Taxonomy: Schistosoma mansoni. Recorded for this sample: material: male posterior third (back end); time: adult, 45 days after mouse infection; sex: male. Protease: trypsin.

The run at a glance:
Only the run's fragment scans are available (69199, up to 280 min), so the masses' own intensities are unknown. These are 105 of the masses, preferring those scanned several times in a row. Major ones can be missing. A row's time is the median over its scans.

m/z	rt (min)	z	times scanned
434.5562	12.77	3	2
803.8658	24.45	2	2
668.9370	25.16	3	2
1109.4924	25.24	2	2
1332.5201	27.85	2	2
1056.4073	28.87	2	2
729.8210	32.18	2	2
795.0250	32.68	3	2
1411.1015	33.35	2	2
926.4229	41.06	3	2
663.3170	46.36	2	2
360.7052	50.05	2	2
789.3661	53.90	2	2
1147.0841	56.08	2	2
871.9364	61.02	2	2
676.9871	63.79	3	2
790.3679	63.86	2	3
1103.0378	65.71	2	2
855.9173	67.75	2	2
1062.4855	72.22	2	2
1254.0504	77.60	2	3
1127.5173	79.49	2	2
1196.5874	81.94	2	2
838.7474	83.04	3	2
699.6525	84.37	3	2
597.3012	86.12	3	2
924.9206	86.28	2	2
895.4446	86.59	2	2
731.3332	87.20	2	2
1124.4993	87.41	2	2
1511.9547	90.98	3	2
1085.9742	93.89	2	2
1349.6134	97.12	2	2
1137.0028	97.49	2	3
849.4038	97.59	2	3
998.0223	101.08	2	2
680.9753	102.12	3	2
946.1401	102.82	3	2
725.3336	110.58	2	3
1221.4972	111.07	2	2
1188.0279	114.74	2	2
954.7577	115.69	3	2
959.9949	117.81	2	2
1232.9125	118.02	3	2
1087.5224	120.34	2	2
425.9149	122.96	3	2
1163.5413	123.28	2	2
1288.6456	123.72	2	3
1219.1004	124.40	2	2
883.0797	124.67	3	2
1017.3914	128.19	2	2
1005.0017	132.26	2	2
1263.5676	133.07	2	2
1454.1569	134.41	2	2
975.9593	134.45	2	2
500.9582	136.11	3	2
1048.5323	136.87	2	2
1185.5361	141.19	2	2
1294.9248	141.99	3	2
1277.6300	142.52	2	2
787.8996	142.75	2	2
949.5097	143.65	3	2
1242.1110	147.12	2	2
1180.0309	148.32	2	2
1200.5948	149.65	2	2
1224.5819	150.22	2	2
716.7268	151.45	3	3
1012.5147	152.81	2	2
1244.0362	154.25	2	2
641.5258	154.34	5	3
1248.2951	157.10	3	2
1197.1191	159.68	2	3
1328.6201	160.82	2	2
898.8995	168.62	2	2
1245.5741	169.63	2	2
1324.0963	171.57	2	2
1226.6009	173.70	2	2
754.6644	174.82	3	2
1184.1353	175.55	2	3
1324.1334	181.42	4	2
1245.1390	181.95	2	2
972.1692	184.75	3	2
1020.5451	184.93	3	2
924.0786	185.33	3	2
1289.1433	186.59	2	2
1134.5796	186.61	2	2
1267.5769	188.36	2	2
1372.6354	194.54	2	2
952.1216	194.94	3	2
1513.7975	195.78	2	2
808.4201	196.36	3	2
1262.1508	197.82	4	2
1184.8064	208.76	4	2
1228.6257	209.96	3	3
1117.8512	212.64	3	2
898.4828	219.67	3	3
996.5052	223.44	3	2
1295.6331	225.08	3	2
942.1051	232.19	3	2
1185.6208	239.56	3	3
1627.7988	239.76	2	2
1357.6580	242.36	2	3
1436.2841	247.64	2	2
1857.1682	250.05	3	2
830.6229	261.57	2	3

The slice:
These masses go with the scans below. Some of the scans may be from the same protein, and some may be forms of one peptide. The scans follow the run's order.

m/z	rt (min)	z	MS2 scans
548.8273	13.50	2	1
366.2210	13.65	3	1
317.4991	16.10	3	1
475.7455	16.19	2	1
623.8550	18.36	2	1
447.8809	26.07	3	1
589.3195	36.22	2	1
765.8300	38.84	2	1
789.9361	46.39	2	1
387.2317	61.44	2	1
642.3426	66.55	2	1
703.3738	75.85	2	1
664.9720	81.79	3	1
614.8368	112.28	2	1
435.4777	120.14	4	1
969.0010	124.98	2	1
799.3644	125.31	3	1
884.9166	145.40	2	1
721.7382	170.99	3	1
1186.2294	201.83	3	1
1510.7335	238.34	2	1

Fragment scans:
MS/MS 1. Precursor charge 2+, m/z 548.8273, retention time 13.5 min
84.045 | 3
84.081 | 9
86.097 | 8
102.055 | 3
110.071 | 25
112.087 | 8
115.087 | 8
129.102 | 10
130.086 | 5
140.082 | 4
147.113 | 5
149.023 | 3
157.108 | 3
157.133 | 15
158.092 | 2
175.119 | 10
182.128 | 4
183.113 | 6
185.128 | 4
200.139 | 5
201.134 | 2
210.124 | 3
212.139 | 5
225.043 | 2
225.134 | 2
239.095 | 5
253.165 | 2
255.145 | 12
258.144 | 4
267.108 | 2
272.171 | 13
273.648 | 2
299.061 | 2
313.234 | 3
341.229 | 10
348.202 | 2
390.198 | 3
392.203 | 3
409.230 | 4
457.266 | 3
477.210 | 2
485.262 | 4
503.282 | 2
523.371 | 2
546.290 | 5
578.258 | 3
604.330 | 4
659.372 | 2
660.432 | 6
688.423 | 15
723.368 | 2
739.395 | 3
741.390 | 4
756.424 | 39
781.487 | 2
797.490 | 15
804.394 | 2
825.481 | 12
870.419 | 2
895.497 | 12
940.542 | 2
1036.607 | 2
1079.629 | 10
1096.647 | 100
Candidate: AIRPLHHPR [0.99]
Matched peaks:
86.097: immonium L/I
110.071: immonium H
112.087: immonium R-NH3
157.108: y1-H2O
157.133: a2
158.092: y1-NH3
175.119: y1
185.128: b2
255.145: y2-NH3
272.171: y2
273.648: y4 2+
313.234: a3
341.229: b3
348.202: internal-PLH
392.203: y3-NH3
409.230: y3
485.262: internal-PLHH
546.290: y4
659.372: y5
660.432: a6
688.423: b6
739.395: y6-NH3
756.424: y6
797.490: a7
825.481: b7
895.497: y7-NH3
1096.647: parent
Looks chimeric with: QVEHTLNEK, charge 2, m/z 549.28; its peaks: y1 147.113, y3 390.198, y4 503.282, y5 604.330, y6 741.390

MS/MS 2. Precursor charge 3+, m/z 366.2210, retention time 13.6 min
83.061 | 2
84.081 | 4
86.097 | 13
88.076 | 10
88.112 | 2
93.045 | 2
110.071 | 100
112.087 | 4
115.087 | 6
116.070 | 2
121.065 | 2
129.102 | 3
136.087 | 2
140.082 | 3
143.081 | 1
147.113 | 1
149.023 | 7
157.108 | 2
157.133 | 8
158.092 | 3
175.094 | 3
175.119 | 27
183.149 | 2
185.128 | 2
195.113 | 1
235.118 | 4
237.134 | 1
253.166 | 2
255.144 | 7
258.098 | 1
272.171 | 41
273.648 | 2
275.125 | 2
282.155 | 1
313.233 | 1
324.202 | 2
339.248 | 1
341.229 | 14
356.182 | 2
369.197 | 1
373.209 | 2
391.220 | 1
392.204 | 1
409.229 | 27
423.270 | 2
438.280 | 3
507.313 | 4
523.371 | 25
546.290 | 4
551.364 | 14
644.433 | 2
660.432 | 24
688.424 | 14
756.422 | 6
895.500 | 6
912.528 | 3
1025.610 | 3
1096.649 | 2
The same neutral mass as scan 1, in a different charge state and at about the same time. The peaks in common include scan 1's b3, b6, y1, y2, y3, y4, y4 2+ and y6.
Candidate: AIRPLHHPR [0.99]
Matched peaks:
86.097: immonium L/I
110.071: immonium H
112.087: immonium R-NH3
157.108: y1-H2O
157.133: a2
158.092: y1-NH3
175.119: y1
185.128: b2
235.118: internal-HP
255.144: y2-NH3
272.171: y2
273.648: y4 2+
275.125: internal-HH
313.233: a3
324.202: b3-NH3
341.229: b3
391.220: y3-H2O
392.204: y3-NH3
409.229: y3
438.280: b4
523.371: a5
546.290: y4
551.364: b5
660.432: a6
688.424: b6
756.422: y6
895.500: y7-NH3
912.528: y7
1025.610: y8
1096.649: parent

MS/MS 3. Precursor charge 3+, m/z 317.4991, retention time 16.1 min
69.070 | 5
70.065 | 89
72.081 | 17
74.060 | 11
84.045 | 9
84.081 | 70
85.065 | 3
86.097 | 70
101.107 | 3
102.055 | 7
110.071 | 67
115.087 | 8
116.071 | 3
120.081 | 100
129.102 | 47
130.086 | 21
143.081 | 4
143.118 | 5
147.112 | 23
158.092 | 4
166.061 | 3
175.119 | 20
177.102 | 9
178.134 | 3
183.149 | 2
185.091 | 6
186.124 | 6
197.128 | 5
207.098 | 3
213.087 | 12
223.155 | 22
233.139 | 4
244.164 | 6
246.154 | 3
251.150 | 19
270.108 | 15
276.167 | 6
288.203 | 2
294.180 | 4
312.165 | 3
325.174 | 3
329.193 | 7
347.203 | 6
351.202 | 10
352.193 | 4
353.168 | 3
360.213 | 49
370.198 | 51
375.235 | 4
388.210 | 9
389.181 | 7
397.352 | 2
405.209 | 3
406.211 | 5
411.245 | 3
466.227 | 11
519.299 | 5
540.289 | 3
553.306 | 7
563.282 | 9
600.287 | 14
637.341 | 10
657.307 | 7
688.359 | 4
Candidate: HIHPDGFK [0.99]
Matched peaks:
70.065: immonium P
74.060: y1 2+
84.081: immonium K-NH3
86.097: immonium L/I
101.107: immonium K
110.071: immonium H
120.081: immonium F
129.102: y1-H2O
130.086: y1-NH3
147.112: y1
185.091: internal-PD-CO
213.087: internal-PD
223.155: a2
233.139: b2-H2O
251.150: b2
270.108: internal-PDG
294.180: y2
351.202: y3
360.213: a3
370.198: b3-H2O
388.210: b3
466.227: y4
563.282: y5
600.287: b5
657.307: b6

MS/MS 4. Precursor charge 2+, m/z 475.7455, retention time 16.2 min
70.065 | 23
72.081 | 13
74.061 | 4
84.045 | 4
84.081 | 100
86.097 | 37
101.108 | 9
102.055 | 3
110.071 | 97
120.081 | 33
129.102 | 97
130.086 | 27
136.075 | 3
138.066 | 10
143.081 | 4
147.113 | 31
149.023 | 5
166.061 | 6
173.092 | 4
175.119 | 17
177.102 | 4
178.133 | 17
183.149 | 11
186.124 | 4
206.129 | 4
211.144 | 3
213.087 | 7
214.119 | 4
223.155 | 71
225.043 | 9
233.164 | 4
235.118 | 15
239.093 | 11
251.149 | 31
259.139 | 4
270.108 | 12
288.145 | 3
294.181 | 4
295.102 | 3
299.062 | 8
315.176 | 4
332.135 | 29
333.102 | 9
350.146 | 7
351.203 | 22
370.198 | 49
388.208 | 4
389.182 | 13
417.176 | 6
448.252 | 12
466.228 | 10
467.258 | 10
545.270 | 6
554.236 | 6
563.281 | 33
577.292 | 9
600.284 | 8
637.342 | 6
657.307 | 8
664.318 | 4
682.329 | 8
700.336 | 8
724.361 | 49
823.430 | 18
The same neutral mass as scan 3, at another charge and at about the same time. Shared peaks include that scan's b3, b5, b6, y1, y2, y3, y4 and y5.
Candidate: HIHPDGFK [0.99]
Matched peaks:
70.065: immonium P
84.081: immonium K-NH3
86.097: immonium L/I
101.108: immonium K
110.071: immonium H
120.081: immonium F
129.102: y1-H2O
130.086: y1-NH3
147.113: y1
213.087: internal-PD
223.155: a2
235.118: internal-HP
251.149: b2
270.108: internal-PDG
294.181: y2
350.146: internal-HPD
351.203: y3
370.198: b3-H2O
388.208: b3
417.176: internal-PDGF
466.228: y4
545.270: y5-H2O
563.281: y5
600.284: b5
657.307: b6
682.329: y6-H2O
700.336: y6

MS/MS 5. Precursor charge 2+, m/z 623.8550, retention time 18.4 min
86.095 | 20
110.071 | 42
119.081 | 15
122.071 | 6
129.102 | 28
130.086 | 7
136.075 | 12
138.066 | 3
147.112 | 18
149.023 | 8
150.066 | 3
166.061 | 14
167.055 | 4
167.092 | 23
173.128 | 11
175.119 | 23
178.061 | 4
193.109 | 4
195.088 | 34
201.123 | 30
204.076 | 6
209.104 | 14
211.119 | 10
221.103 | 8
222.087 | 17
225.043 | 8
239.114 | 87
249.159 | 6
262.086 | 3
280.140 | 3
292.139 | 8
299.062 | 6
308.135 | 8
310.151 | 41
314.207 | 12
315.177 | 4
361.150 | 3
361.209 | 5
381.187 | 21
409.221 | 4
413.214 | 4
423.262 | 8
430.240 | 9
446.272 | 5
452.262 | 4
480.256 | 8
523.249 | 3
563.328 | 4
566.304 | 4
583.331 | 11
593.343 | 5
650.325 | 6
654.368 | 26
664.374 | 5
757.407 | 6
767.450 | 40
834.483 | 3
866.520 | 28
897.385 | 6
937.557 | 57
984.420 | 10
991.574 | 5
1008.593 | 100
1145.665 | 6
Candidate: THAAVIAHTVAR [0.99]
Matched peaks:
86.095: immonium L/I
110.071: immonium H
173.128: internal-TV-CO
175.119: y1
201.123: internal-TV
209.104: internal-HA
211.119: a2
221.103: b2-H2O
239.114: b2
280.140: internal-HAA
292.139: b3-H2O
310.151: b3
381.187: b4
409.221: internal-AHTV
446.272: y4
452.262: a5
480.256: b5
566.304: y5-NH3
583.331: y5
593.343: b6
654.368: y6
664.374: b7
767.450: y7
866.520: y8
937.557: y9
991.574: y10-NH3
1008.593: y10

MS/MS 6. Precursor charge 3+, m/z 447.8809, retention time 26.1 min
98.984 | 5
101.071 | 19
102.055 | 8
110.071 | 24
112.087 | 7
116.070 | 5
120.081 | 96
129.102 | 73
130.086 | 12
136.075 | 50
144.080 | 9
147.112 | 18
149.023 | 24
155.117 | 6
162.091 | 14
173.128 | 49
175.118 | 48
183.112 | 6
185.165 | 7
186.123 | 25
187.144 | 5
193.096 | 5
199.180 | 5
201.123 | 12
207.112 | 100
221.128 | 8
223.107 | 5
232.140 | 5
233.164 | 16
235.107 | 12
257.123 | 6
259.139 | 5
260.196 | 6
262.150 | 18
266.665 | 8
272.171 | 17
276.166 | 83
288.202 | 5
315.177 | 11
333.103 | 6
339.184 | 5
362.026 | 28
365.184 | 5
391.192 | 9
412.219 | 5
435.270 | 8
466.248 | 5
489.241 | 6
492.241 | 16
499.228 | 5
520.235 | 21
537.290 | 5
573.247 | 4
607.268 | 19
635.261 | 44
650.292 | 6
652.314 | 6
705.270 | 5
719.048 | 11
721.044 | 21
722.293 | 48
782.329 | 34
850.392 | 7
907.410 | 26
Candidate: KDAEELYQAM[Oxidation]K [0.90]
Matched peaks:
101.071: immonium Q
102.055: immonium E
129.102: y1-H2O
130.086: y1-NH3
136.075: immonium Y
147.112: y1
365.184: y3
489.241: b8 2+
573.247: b5
607.268: y10 2+

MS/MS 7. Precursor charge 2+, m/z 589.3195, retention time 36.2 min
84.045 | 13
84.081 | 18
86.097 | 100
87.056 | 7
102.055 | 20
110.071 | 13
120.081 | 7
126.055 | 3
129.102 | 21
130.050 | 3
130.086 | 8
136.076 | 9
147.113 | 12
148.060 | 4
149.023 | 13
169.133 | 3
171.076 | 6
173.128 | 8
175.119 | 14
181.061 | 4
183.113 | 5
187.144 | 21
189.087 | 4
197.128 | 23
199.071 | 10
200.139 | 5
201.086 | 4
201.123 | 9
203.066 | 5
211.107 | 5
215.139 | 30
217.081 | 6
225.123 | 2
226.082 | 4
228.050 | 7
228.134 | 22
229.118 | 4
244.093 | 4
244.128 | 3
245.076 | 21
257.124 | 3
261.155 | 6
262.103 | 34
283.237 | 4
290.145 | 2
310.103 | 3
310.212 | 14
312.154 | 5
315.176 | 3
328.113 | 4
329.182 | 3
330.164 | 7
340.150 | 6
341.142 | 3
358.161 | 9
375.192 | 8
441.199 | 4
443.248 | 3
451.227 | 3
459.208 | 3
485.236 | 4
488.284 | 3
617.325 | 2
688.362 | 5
Candidate: unidentified

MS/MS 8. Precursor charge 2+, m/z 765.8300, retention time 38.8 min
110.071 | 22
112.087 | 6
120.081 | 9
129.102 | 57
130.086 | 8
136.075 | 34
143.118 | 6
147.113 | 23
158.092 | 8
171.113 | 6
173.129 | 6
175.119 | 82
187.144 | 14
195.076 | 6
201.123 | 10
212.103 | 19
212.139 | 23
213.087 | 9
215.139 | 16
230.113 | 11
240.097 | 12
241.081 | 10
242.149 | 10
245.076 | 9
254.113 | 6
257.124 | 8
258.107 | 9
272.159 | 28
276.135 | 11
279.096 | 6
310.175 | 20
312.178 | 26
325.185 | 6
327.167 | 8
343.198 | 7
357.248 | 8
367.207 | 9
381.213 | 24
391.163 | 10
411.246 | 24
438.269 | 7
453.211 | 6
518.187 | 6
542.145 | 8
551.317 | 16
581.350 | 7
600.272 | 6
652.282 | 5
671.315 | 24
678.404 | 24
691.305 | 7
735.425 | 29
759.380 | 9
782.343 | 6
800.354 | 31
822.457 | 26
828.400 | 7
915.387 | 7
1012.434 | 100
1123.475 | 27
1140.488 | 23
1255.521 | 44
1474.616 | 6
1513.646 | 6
Candidate: M[Oxidation]KDQPDEAFYDR [0.99]
Matched peaks:
112.087: immonium R-NH3
120.081: immonium F
136.075: immonium Y
158.092: y1-NH3
175.119: y1
212.139: b2-CH4SO
213.087: internal-PD
245.076: internal-DE
276.135: b2
279.096: internal-YD
327.167: b3-CH4SO
391.163: b3
453.211: y3
600.272: y4
671.315: y5
782.343: y6-H2O
800.354: y6
915.387: y7
1012.434: y8
1123.475: y9-NH3
1140.488: y9
1255.521: y10

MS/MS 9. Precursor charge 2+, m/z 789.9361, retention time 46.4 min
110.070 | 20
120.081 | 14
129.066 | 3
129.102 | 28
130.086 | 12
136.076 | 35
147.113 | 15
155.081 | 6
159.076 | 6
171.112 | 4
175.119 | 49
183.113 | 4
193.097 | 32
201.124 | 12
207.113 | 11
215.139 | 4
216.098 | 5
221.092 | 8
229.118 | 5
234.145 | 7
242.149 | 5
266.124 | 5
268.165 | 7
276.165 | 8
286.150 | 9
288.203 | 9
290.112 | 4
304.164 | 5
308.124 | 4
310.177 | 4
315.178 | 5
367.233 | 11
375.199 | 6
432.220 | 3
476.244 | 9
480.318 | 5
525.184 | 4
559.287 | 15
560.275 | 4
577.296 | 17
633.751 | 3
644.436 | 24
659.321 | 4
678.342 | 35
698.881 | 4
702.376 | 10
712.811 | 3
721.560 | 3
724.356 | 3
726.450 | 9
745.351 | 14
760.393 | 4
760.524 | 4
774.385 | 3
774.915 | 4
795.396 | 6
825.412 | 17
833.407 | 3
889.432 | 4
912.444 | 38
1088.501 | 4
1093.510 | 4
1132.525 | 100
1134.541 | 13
Candidate: unidentified

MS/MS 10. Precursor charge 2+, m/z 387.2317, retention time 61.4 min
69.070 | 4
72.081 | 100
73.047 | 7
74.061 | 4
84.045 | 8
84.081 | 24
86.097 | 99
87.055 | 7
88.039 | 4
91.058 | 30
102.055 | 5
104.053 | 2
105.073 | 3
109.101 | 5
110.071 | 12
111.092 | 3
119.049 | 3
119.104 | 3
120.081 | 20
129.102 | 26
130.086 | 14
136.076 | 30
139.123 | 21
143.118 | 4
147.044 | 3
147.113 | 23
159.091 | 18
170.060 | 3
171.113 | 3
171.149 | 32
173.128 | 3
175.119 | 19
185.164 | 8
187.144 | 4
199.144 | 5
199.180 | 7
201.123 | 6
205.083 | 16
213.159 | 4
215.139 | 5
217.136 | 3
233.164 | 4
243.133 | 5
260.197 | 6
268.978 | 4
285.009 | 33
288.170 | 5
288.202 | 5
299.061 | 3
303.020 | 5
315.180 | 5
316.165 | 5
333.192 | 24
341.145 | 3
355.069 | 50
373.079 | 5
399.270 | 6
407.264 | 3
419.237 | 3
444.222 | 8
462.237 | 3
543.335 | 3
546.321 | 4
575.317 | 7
Candidate: unknown

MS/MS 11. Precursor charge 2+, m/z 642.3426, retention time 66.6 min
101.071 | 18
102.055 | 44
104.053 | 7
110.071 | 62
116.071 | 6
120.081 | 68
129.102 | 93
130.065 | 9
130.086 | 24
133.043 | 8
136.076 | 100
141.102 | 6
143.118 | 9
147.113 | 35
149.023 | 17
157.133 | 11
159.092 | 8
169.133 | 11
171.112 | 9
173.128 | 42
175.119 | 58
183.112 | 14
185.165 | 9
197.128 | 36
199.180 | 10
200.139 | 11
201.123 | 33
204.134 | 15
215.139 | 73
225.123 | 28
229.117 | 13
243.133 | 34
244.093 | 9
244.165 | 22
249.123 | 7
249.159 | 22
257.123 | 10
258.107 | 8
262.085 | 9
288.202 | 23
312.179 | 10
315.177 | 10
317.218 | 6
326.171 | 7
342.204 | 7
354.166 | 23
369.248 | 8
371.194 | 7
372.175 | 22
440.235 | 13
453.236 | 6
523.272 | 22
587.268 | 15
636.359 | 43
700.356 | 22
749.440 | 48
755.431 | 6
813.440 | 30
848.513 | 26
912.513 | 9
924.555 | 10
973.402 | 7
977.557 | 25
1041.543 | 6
Candidate: ELEVLLM[Oxidation]QHR [0.99]
Matched peaks:
101.071: immonium Q
102.055: a1
104.053: immonium M
110.071: immonium H
175.119: y1
215.139: a2
225.123: b2-H2O
243.133: b2
312.179: y2
342.204: internal-LEV
354.166: b3-H2O
372.175: b3
440.235: y3
453.236: b4-H2O
523.272: y4-CH4SO
587.268: y4
636.359: y5-CH4SO
700.356: y5
749.440: y6-CH4SO
813.440: y6
848.513: y7-CH4SO
912.513: y7
977.557: y8-CH4SO
1041.543: y8

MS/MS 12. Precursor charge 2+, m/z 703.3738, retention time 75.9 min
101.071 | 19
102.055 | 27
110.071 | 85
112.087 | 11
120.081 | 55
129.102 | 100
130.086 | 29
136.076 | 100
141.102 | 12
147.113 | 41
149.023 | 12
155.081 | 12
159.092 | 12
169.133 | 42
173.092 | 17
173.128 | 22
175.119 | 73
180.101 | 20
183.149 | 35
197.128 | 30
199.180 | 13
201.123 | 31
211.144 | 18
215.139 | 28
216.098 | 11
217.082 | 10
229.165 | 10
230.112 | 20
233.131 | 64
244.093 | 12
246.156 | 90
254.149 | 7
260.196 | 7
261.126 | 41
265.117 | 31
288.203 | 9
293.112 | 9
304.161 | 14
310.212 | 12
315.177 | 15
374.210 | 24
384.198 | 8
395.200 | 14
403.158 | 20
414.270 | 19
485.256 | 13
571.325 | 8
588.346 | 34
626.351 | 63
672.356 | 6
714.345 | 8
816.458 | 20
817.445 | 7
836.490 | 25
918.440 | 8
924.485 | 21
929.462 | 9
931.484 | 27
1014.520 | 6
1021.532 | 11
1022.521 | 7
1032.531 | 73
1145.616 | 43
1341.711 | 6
Candidate: M[Oxidation]LLTDIDKVDAR [0.99]
Matched peaks:
112.087: immonium R-NH3
175.119: y1
197.128: b2-CH4SO
233.131: a2
246.156: y2
261.126: b2
310.212: b3-CH4SO
374.210: b3
571.325: y5-NH3
588.346: y5
816.458: y7
929.462: b8-NH3
931.484: y8
1014.520: y9-H2O
1032.531: y9
1145.616: y10

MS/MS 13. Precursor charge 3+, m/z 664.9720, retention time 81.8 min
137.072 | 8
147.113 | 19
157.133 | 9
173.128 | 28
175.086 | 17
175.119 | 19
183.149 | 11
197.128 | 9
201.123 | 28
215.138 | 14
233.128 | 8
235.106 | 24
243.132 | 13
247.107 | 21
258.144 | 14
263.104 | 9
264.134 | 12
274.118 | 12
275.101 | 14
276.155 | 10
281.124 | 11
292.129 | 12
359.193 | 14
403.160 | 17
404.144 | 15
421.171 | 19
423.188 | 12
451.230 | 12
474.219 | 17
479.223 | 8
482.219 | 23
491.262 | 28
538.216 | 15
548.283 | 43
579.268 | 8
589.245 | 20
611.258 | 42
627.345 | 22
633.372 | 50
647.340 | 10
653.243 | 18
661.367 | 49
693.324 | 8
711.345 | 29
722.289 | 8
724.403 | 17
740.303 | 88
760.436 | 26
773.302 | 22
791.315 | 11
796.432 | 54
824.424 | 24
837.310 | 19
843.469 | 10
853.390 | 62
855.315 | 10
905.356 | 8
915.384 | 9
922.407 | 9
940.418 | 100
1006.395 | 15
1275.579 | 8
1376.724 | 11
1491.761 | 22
Candidate: ISSLPEAHFYDNHC[Carbamidomethyl]FR [0.90]
Matched peaks:
173.128: a2
175.119: y1
201.123: b2
482.219: y3
627.345: b6
853.390: y13 2+
940.418: y15 2+

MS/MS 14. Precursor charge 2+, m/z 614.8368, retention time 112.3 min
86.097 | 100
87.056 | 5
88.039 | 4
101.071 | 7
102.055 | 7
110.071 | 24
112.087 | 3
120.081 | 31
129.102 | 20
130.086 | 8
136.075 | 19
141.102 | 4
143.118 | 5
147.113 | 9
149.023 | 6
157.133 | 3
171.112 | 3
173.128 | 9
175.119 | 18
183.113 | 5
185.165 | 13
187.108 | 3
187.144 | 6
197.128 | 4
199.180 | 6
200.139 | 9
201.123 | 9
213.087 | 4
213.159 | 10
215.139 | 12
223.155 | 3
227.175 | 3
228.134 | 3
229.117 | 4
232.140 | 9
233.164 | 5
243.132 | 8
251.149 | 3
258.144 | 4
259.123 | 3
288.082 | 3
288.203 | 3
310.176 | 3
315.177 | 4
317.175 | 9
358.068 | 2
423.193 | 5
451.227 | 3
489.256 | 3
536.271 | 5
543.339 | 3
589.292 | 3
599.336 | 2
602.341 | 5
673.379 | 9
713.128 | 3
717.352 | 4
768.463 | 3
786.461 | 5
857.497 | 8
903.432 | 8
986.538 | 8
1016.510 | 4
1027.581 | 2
Candidate: IEEALALWQR [0.99]
Matched peaks:
86.097: immonium L/I
101.071: immonium Q
102.055: immonium E
112.087: immonium R-NH3
175.119: y1
215.139: a2
243.132: b2
489.256: y3
602.341: y4
673.379: y5
786.461: y6
857.497: y7
986.538: y8

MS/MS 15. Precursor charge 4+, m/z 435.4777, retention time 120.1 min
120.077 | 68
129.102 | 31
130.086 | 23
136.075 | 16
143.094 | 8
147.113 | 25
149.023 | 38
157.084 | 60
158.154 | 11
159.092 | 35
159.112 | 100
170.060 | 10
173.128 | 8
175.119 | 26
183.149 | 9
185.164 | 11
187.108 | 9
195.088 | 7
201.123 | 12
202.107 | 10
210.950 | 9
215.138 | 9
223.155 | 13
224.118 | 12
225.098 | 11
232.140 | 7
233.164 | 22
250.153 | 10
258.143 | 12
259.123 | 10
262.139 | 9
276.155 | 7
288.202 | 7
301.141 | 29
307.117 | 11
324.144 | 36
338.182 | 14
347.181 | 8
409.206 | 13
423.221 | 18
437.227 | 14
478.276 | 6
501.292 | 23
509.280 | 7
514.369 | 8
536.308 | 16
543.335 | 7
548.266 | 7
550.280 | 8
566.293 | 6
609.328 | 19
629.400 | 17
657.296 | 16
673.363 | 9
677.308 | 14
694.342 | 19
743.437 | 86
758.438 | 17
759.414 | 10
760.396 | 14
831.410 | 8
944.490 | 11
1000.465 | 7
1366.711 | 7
Candidate: SVWHLQEVSHLFEK [0.99]
Matched peaks:
129.102: y1-H2O
130.086: y1-NH3
147.113: y1
159.092: immonium W
159.112: a2
187.108: b2
258.143: y2-H2O
276.155: y2
338.182: internal-SHL
423.221: y3
437.227: internal-WHL
536.308: y4
550.280: y9-NH3 2+
673.363: y5
760.396: y6
1366.711: y11

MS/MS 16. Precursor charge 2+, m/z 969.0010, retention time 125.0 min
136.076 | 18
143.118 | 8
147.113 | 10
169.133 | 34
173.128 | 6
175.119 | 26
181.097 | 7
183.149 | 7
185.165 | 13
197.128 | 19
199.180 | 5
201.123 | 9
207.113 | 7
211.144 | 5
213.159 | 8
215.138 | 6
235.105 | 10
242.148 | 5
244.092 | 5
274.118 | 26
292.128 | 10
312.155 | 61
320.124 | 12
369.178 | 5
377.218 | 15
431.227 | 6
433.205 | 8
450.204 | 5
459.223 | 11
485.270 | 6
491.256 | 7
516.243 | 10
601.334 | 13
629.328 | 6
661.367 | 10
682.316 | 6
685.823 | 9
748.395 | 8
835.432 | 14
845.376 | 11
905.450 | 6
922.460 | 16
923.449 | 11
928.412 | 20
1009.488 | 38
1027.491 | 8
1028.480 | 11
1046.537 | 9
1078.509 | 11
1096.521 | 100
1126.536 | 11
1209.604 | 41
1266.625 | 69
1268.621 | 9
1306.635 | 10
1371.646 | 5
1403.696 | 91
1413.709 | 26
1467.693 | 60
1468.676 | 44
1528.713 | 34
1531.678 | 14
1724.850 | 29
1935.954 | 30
Candidate: IVPVDFGLSSSSSGLTSQR [0.99]
Matched peaks:
175.119: y1
185.165: a2
213.159: b2
312.155: internal-PVD
320.124: internal-DFG
433.205: internal-DFGL
459.223: internal-PVDF
491.256: y4
516.243: internal-PVDFG
629.328: internal-PVDFGL
661.367: y6
748.395: y7
835.432: y8
922.460: y9
1009.488: y10
1078.509: y11-H2O
1096.521: y11
1209.604: y12
1266.625: y13
1413.709: y14
1528.713: y15
1724.850: y17

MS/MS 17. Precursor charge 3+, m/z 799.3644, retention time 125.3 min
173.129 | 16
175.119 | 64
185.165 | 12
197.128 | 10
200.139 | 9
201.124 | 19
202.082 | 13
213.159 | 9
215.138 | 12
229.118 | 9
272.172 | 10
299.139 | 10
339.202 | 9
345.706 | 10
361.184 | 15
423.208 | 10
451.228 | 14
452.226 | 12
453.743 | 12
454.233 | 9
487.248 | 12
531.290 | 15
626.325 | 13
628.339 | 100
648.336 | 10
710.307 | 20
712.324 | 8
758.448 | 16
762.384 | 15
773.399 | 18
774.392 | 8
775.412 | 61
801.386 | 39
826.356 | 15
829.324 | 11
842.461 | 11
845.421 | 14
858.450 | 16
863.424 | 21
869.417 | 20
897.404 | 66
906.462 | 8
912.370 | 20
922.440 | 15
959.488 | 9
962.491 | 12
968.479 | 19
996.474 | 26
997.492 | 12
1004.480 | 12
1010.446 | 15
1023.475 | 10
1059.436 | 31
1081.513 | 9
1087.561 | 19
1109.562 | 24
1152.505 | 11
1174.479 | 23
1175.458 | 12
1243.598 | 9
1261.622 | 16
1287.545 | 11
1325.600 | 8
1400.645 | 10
Candidate: ERPEEANAVLIDFSDEEGYGR [0.90]
Matched peaks:
175.119: y1
452.226: y4
710.307: y6
712.324: b6
826.356: b7
869.417: y16-H2O 2+
897.404: b8
912.370: y8
968.479: a9
996.474: b9
1059.436: y9
1109.562: b10
1174.479: y10
1287.545: y11
1400.645: y12

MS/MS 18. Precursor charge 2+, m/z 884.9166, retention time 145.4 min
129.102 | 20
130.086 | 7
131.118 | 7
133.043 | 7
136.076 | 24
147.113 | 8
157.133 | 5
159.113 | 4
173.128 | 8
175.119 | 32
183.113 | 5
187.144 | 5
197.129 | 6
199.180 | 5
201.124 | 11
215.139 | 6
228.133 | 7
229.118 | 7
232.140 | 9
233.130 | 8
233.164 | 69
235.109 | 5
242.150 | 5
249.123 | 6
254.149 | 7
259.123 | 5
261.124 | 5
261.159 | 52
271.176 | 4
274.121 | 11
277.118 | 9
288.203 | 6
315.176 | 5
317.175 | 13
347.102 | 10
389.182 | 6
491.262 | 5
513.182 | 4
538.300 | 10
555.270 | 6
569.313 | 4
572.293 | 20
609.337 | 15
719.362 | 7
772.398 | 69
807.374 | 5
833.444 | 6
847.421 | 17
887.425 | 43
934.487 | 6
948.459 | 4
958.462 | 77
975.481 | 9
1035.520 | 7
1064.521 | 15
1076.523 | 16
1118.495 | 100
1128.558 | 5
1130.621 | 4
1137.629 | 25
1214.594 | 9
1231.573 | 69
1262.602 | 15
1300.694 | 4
Candidate: FETQWTQGAFPGWGR picked at isotope +1 [0.98]
Matched peaks:
175.119: y1
232.140: y2
249.123: a2
277.118: b2
555.270: y5-NH3
572.293: y5
719.362: y6
847.421: y8
975.481: y9
1076.523: y10
1262.602: y11

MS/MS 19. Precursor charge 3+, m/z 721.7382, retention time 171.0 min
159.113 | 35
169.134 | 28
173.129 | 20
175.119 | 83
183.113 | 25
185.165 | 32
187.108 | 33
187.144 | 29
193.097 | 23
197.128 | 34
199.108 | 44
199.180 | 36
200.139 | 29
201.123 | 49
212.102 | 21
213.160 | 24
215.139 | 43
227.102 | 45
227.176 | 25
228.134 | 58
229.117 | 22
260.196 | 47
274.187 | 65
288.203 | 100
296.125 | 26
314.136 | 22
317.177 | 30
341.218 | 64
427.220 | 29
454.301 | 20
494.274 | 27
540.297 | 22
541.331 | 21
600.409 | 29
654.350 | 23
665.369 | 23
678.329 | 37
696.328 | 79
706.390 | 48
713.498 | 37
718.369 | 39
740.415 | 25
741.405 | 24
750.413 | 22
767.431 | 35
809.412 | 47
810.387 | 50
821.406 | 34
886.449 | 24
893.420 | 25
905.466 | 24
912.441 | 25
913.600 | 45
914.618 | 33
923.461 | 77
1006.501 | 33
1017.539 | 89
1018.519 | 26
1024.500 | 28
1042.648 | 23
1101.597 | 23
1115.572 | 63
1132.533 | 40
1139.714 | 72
Candidate: ITAAHSDLNTPESLLNLIIK [0.99]
Matched peaks:
187.144: y3 2+
197.128: b2-H2O
215.139: b2
260.196: y2
296.125: internal-PES-H2O
314.136: internal-PES
341.218: internal-LLN
427.220: internal-PESL
454.301: internal-LLNL
494.274: b5
600.409: y5
678.329: b7-H2O
696.328: b7
713.498: y6
809.412: b8
913.600: y8
923.461: b9
1006.501: b10-H2O
1024.500: b10
1042.648: y9
1139.714: y10

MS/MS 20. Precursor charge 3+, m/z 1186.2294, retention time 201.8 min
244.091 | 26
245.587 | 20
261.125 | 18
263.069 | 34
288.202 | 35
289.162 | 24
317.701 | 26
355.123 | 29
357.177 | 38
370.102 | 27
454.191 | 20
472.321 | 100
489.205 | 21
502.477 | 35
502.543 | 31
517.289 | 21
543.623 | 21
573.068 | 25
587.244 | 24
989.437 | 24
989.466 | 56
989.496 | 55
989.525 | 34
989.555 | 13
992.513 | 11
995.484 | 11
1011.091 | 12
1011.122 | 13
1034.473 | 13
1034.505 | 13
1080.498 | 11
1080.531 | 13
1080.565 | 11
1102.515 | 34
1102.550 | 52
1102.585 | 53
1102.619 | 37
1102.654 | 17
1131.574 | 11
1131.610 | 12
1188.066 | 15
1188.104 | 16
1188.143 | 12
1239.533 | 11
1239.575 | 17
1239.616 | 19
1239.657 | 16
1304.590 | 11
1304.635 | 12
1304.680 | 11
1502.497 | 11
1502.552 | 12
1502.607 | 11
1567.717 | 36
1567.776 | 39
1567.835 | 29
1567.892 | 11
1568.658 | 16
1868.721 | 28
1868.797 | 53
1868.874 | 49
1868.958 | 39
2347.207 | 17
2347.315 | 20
Candidate: SVVDM[Oxidation]SQVEQDVEILWDAGEAHLGTDEDAIIR [0.60]; alternatively something unlisted [0.40]
Matched peaks:
244.091: internal-DAG
288.202: y2
357.177: internal-QVE
472.321: y4
989.496: y9
1102.585: y10
1239.616: y11
1304.590: b24-NH3 2+
1567.776: y15
1868.874: y17

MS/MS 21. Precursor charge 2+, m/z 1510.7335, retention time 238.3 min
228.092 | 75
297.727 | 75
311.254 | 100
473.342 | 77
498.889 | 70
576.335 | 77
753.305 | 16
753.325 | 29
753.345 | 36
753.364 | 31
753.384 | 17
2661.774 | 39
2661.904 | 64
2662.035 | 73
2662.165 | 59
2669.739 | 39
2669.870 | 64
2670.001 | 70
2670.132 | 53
Candidate: unknown

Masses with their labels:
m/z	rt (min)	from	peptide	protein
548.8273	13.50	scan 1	AIRPLHHPR	60S ribosomal protein L32 (A0A5K4F7C5)
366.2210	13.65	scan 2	AIRPLHHPR	60S ribosomal protein L32 (A0A5K4F7C5)
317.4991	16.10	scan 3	HIHPDGFK	60S ribosomal protein L32 (A0A5K4F7C5)
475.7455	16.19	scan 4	HIHPDGFK	60S ribosomal protein L32 (A0A5K4F7C5)
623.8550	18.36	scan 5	THAAVIAHTVAR	60S ribosomal protein L32 (A0A5K4F7C5)
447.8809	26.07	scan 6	KDAEELYQAM[Oxidation]K	Annexin (A0A3Q0KHN3)
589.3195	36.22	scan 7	not assigned	-
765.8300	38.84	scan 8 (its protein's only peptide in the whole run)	M[Oxidation]KDQPDEAFYDR	Lipoprotein (A0A5K4FEB9) (rests on one peptide)
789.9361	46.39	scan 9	not assigned	-
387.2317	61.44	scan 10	not assigned	-
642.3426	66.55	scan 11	ELEVLLM[Oxidation]QHR	60S ribosomal protein L32 (A0A5K4F7C5)
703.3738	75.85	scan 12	M[Oxidation]LLTDIDKVDAR	Annexin (A0A3Q0KHN3)
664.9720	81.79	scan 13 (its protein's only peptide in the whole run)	ISSLPEAHFYDNHC[Carbamidomethyl]FR	GFO_IDH_MocA domain-containing protein (G4M0J1) (rests on one peptide)
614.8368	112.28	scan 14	IEEALALWQR	Putative splicing factor 3a (A0A3Q0KBM9)
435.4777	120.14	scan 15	SVWHLQEVSHLFEK	Annexin (A0A3Q0KHN3)
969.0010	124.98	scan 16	IVPVDFGLSSSSSGLTSQR	non-specific serine/threonine protein kinase (A0A5K4EZE5)
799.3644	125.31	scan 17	ERPEEANAVLIDFSDEEGYGR	Putative splicing factor 3a (A0A3Q0KBM9)
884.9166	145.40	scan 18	FETQWTQGAFPGWGR picked at isotope +1	Putative splicing factor 3a (A0A3Q0KBM9)
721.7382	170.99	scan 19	ITAAHSDLNTPESLLNLIIK	non-specific serine/threonine protein kinase (A0A5K4EZE5)
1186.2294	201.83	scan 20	SVVDM[Oxidation]SQVEQDVEILWDAGEAHLGTDEDAIIR (uncertain)	Annexin (A0A3Q0KHN3), if the peptide is right
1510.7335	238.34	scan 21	not assigned	-

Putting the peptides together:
- Scans 1, 2, 3, 4, 5 and 11: 4 peptides of 60S ribosomal protein L32 (A0A5K4F7C5). These scans cover residues 2-10, 67-74 and 83-104 of its 134 residues.
- Scans 6, 12 and 15: 3 peptides of Annexin (A0A3Q0KHN3). These scans cover residues 30-40, 94-105 and 235-248 of its 354 residues. Scan 20 may belong here too.
- Scans 14, 17 and 18: 3 peptides of Putative splicing factor 3a (A0A3Q0KBM9). These scans cover residues 118-138, 217-231 and 469-478 of its 518 residues.
- Scans 16 and 19: 2 peptides of non-specific serine/threonine protein kinase (A0A5K4EZE5). These scans cover residues 187-205 and 233-252 of its 309 residues.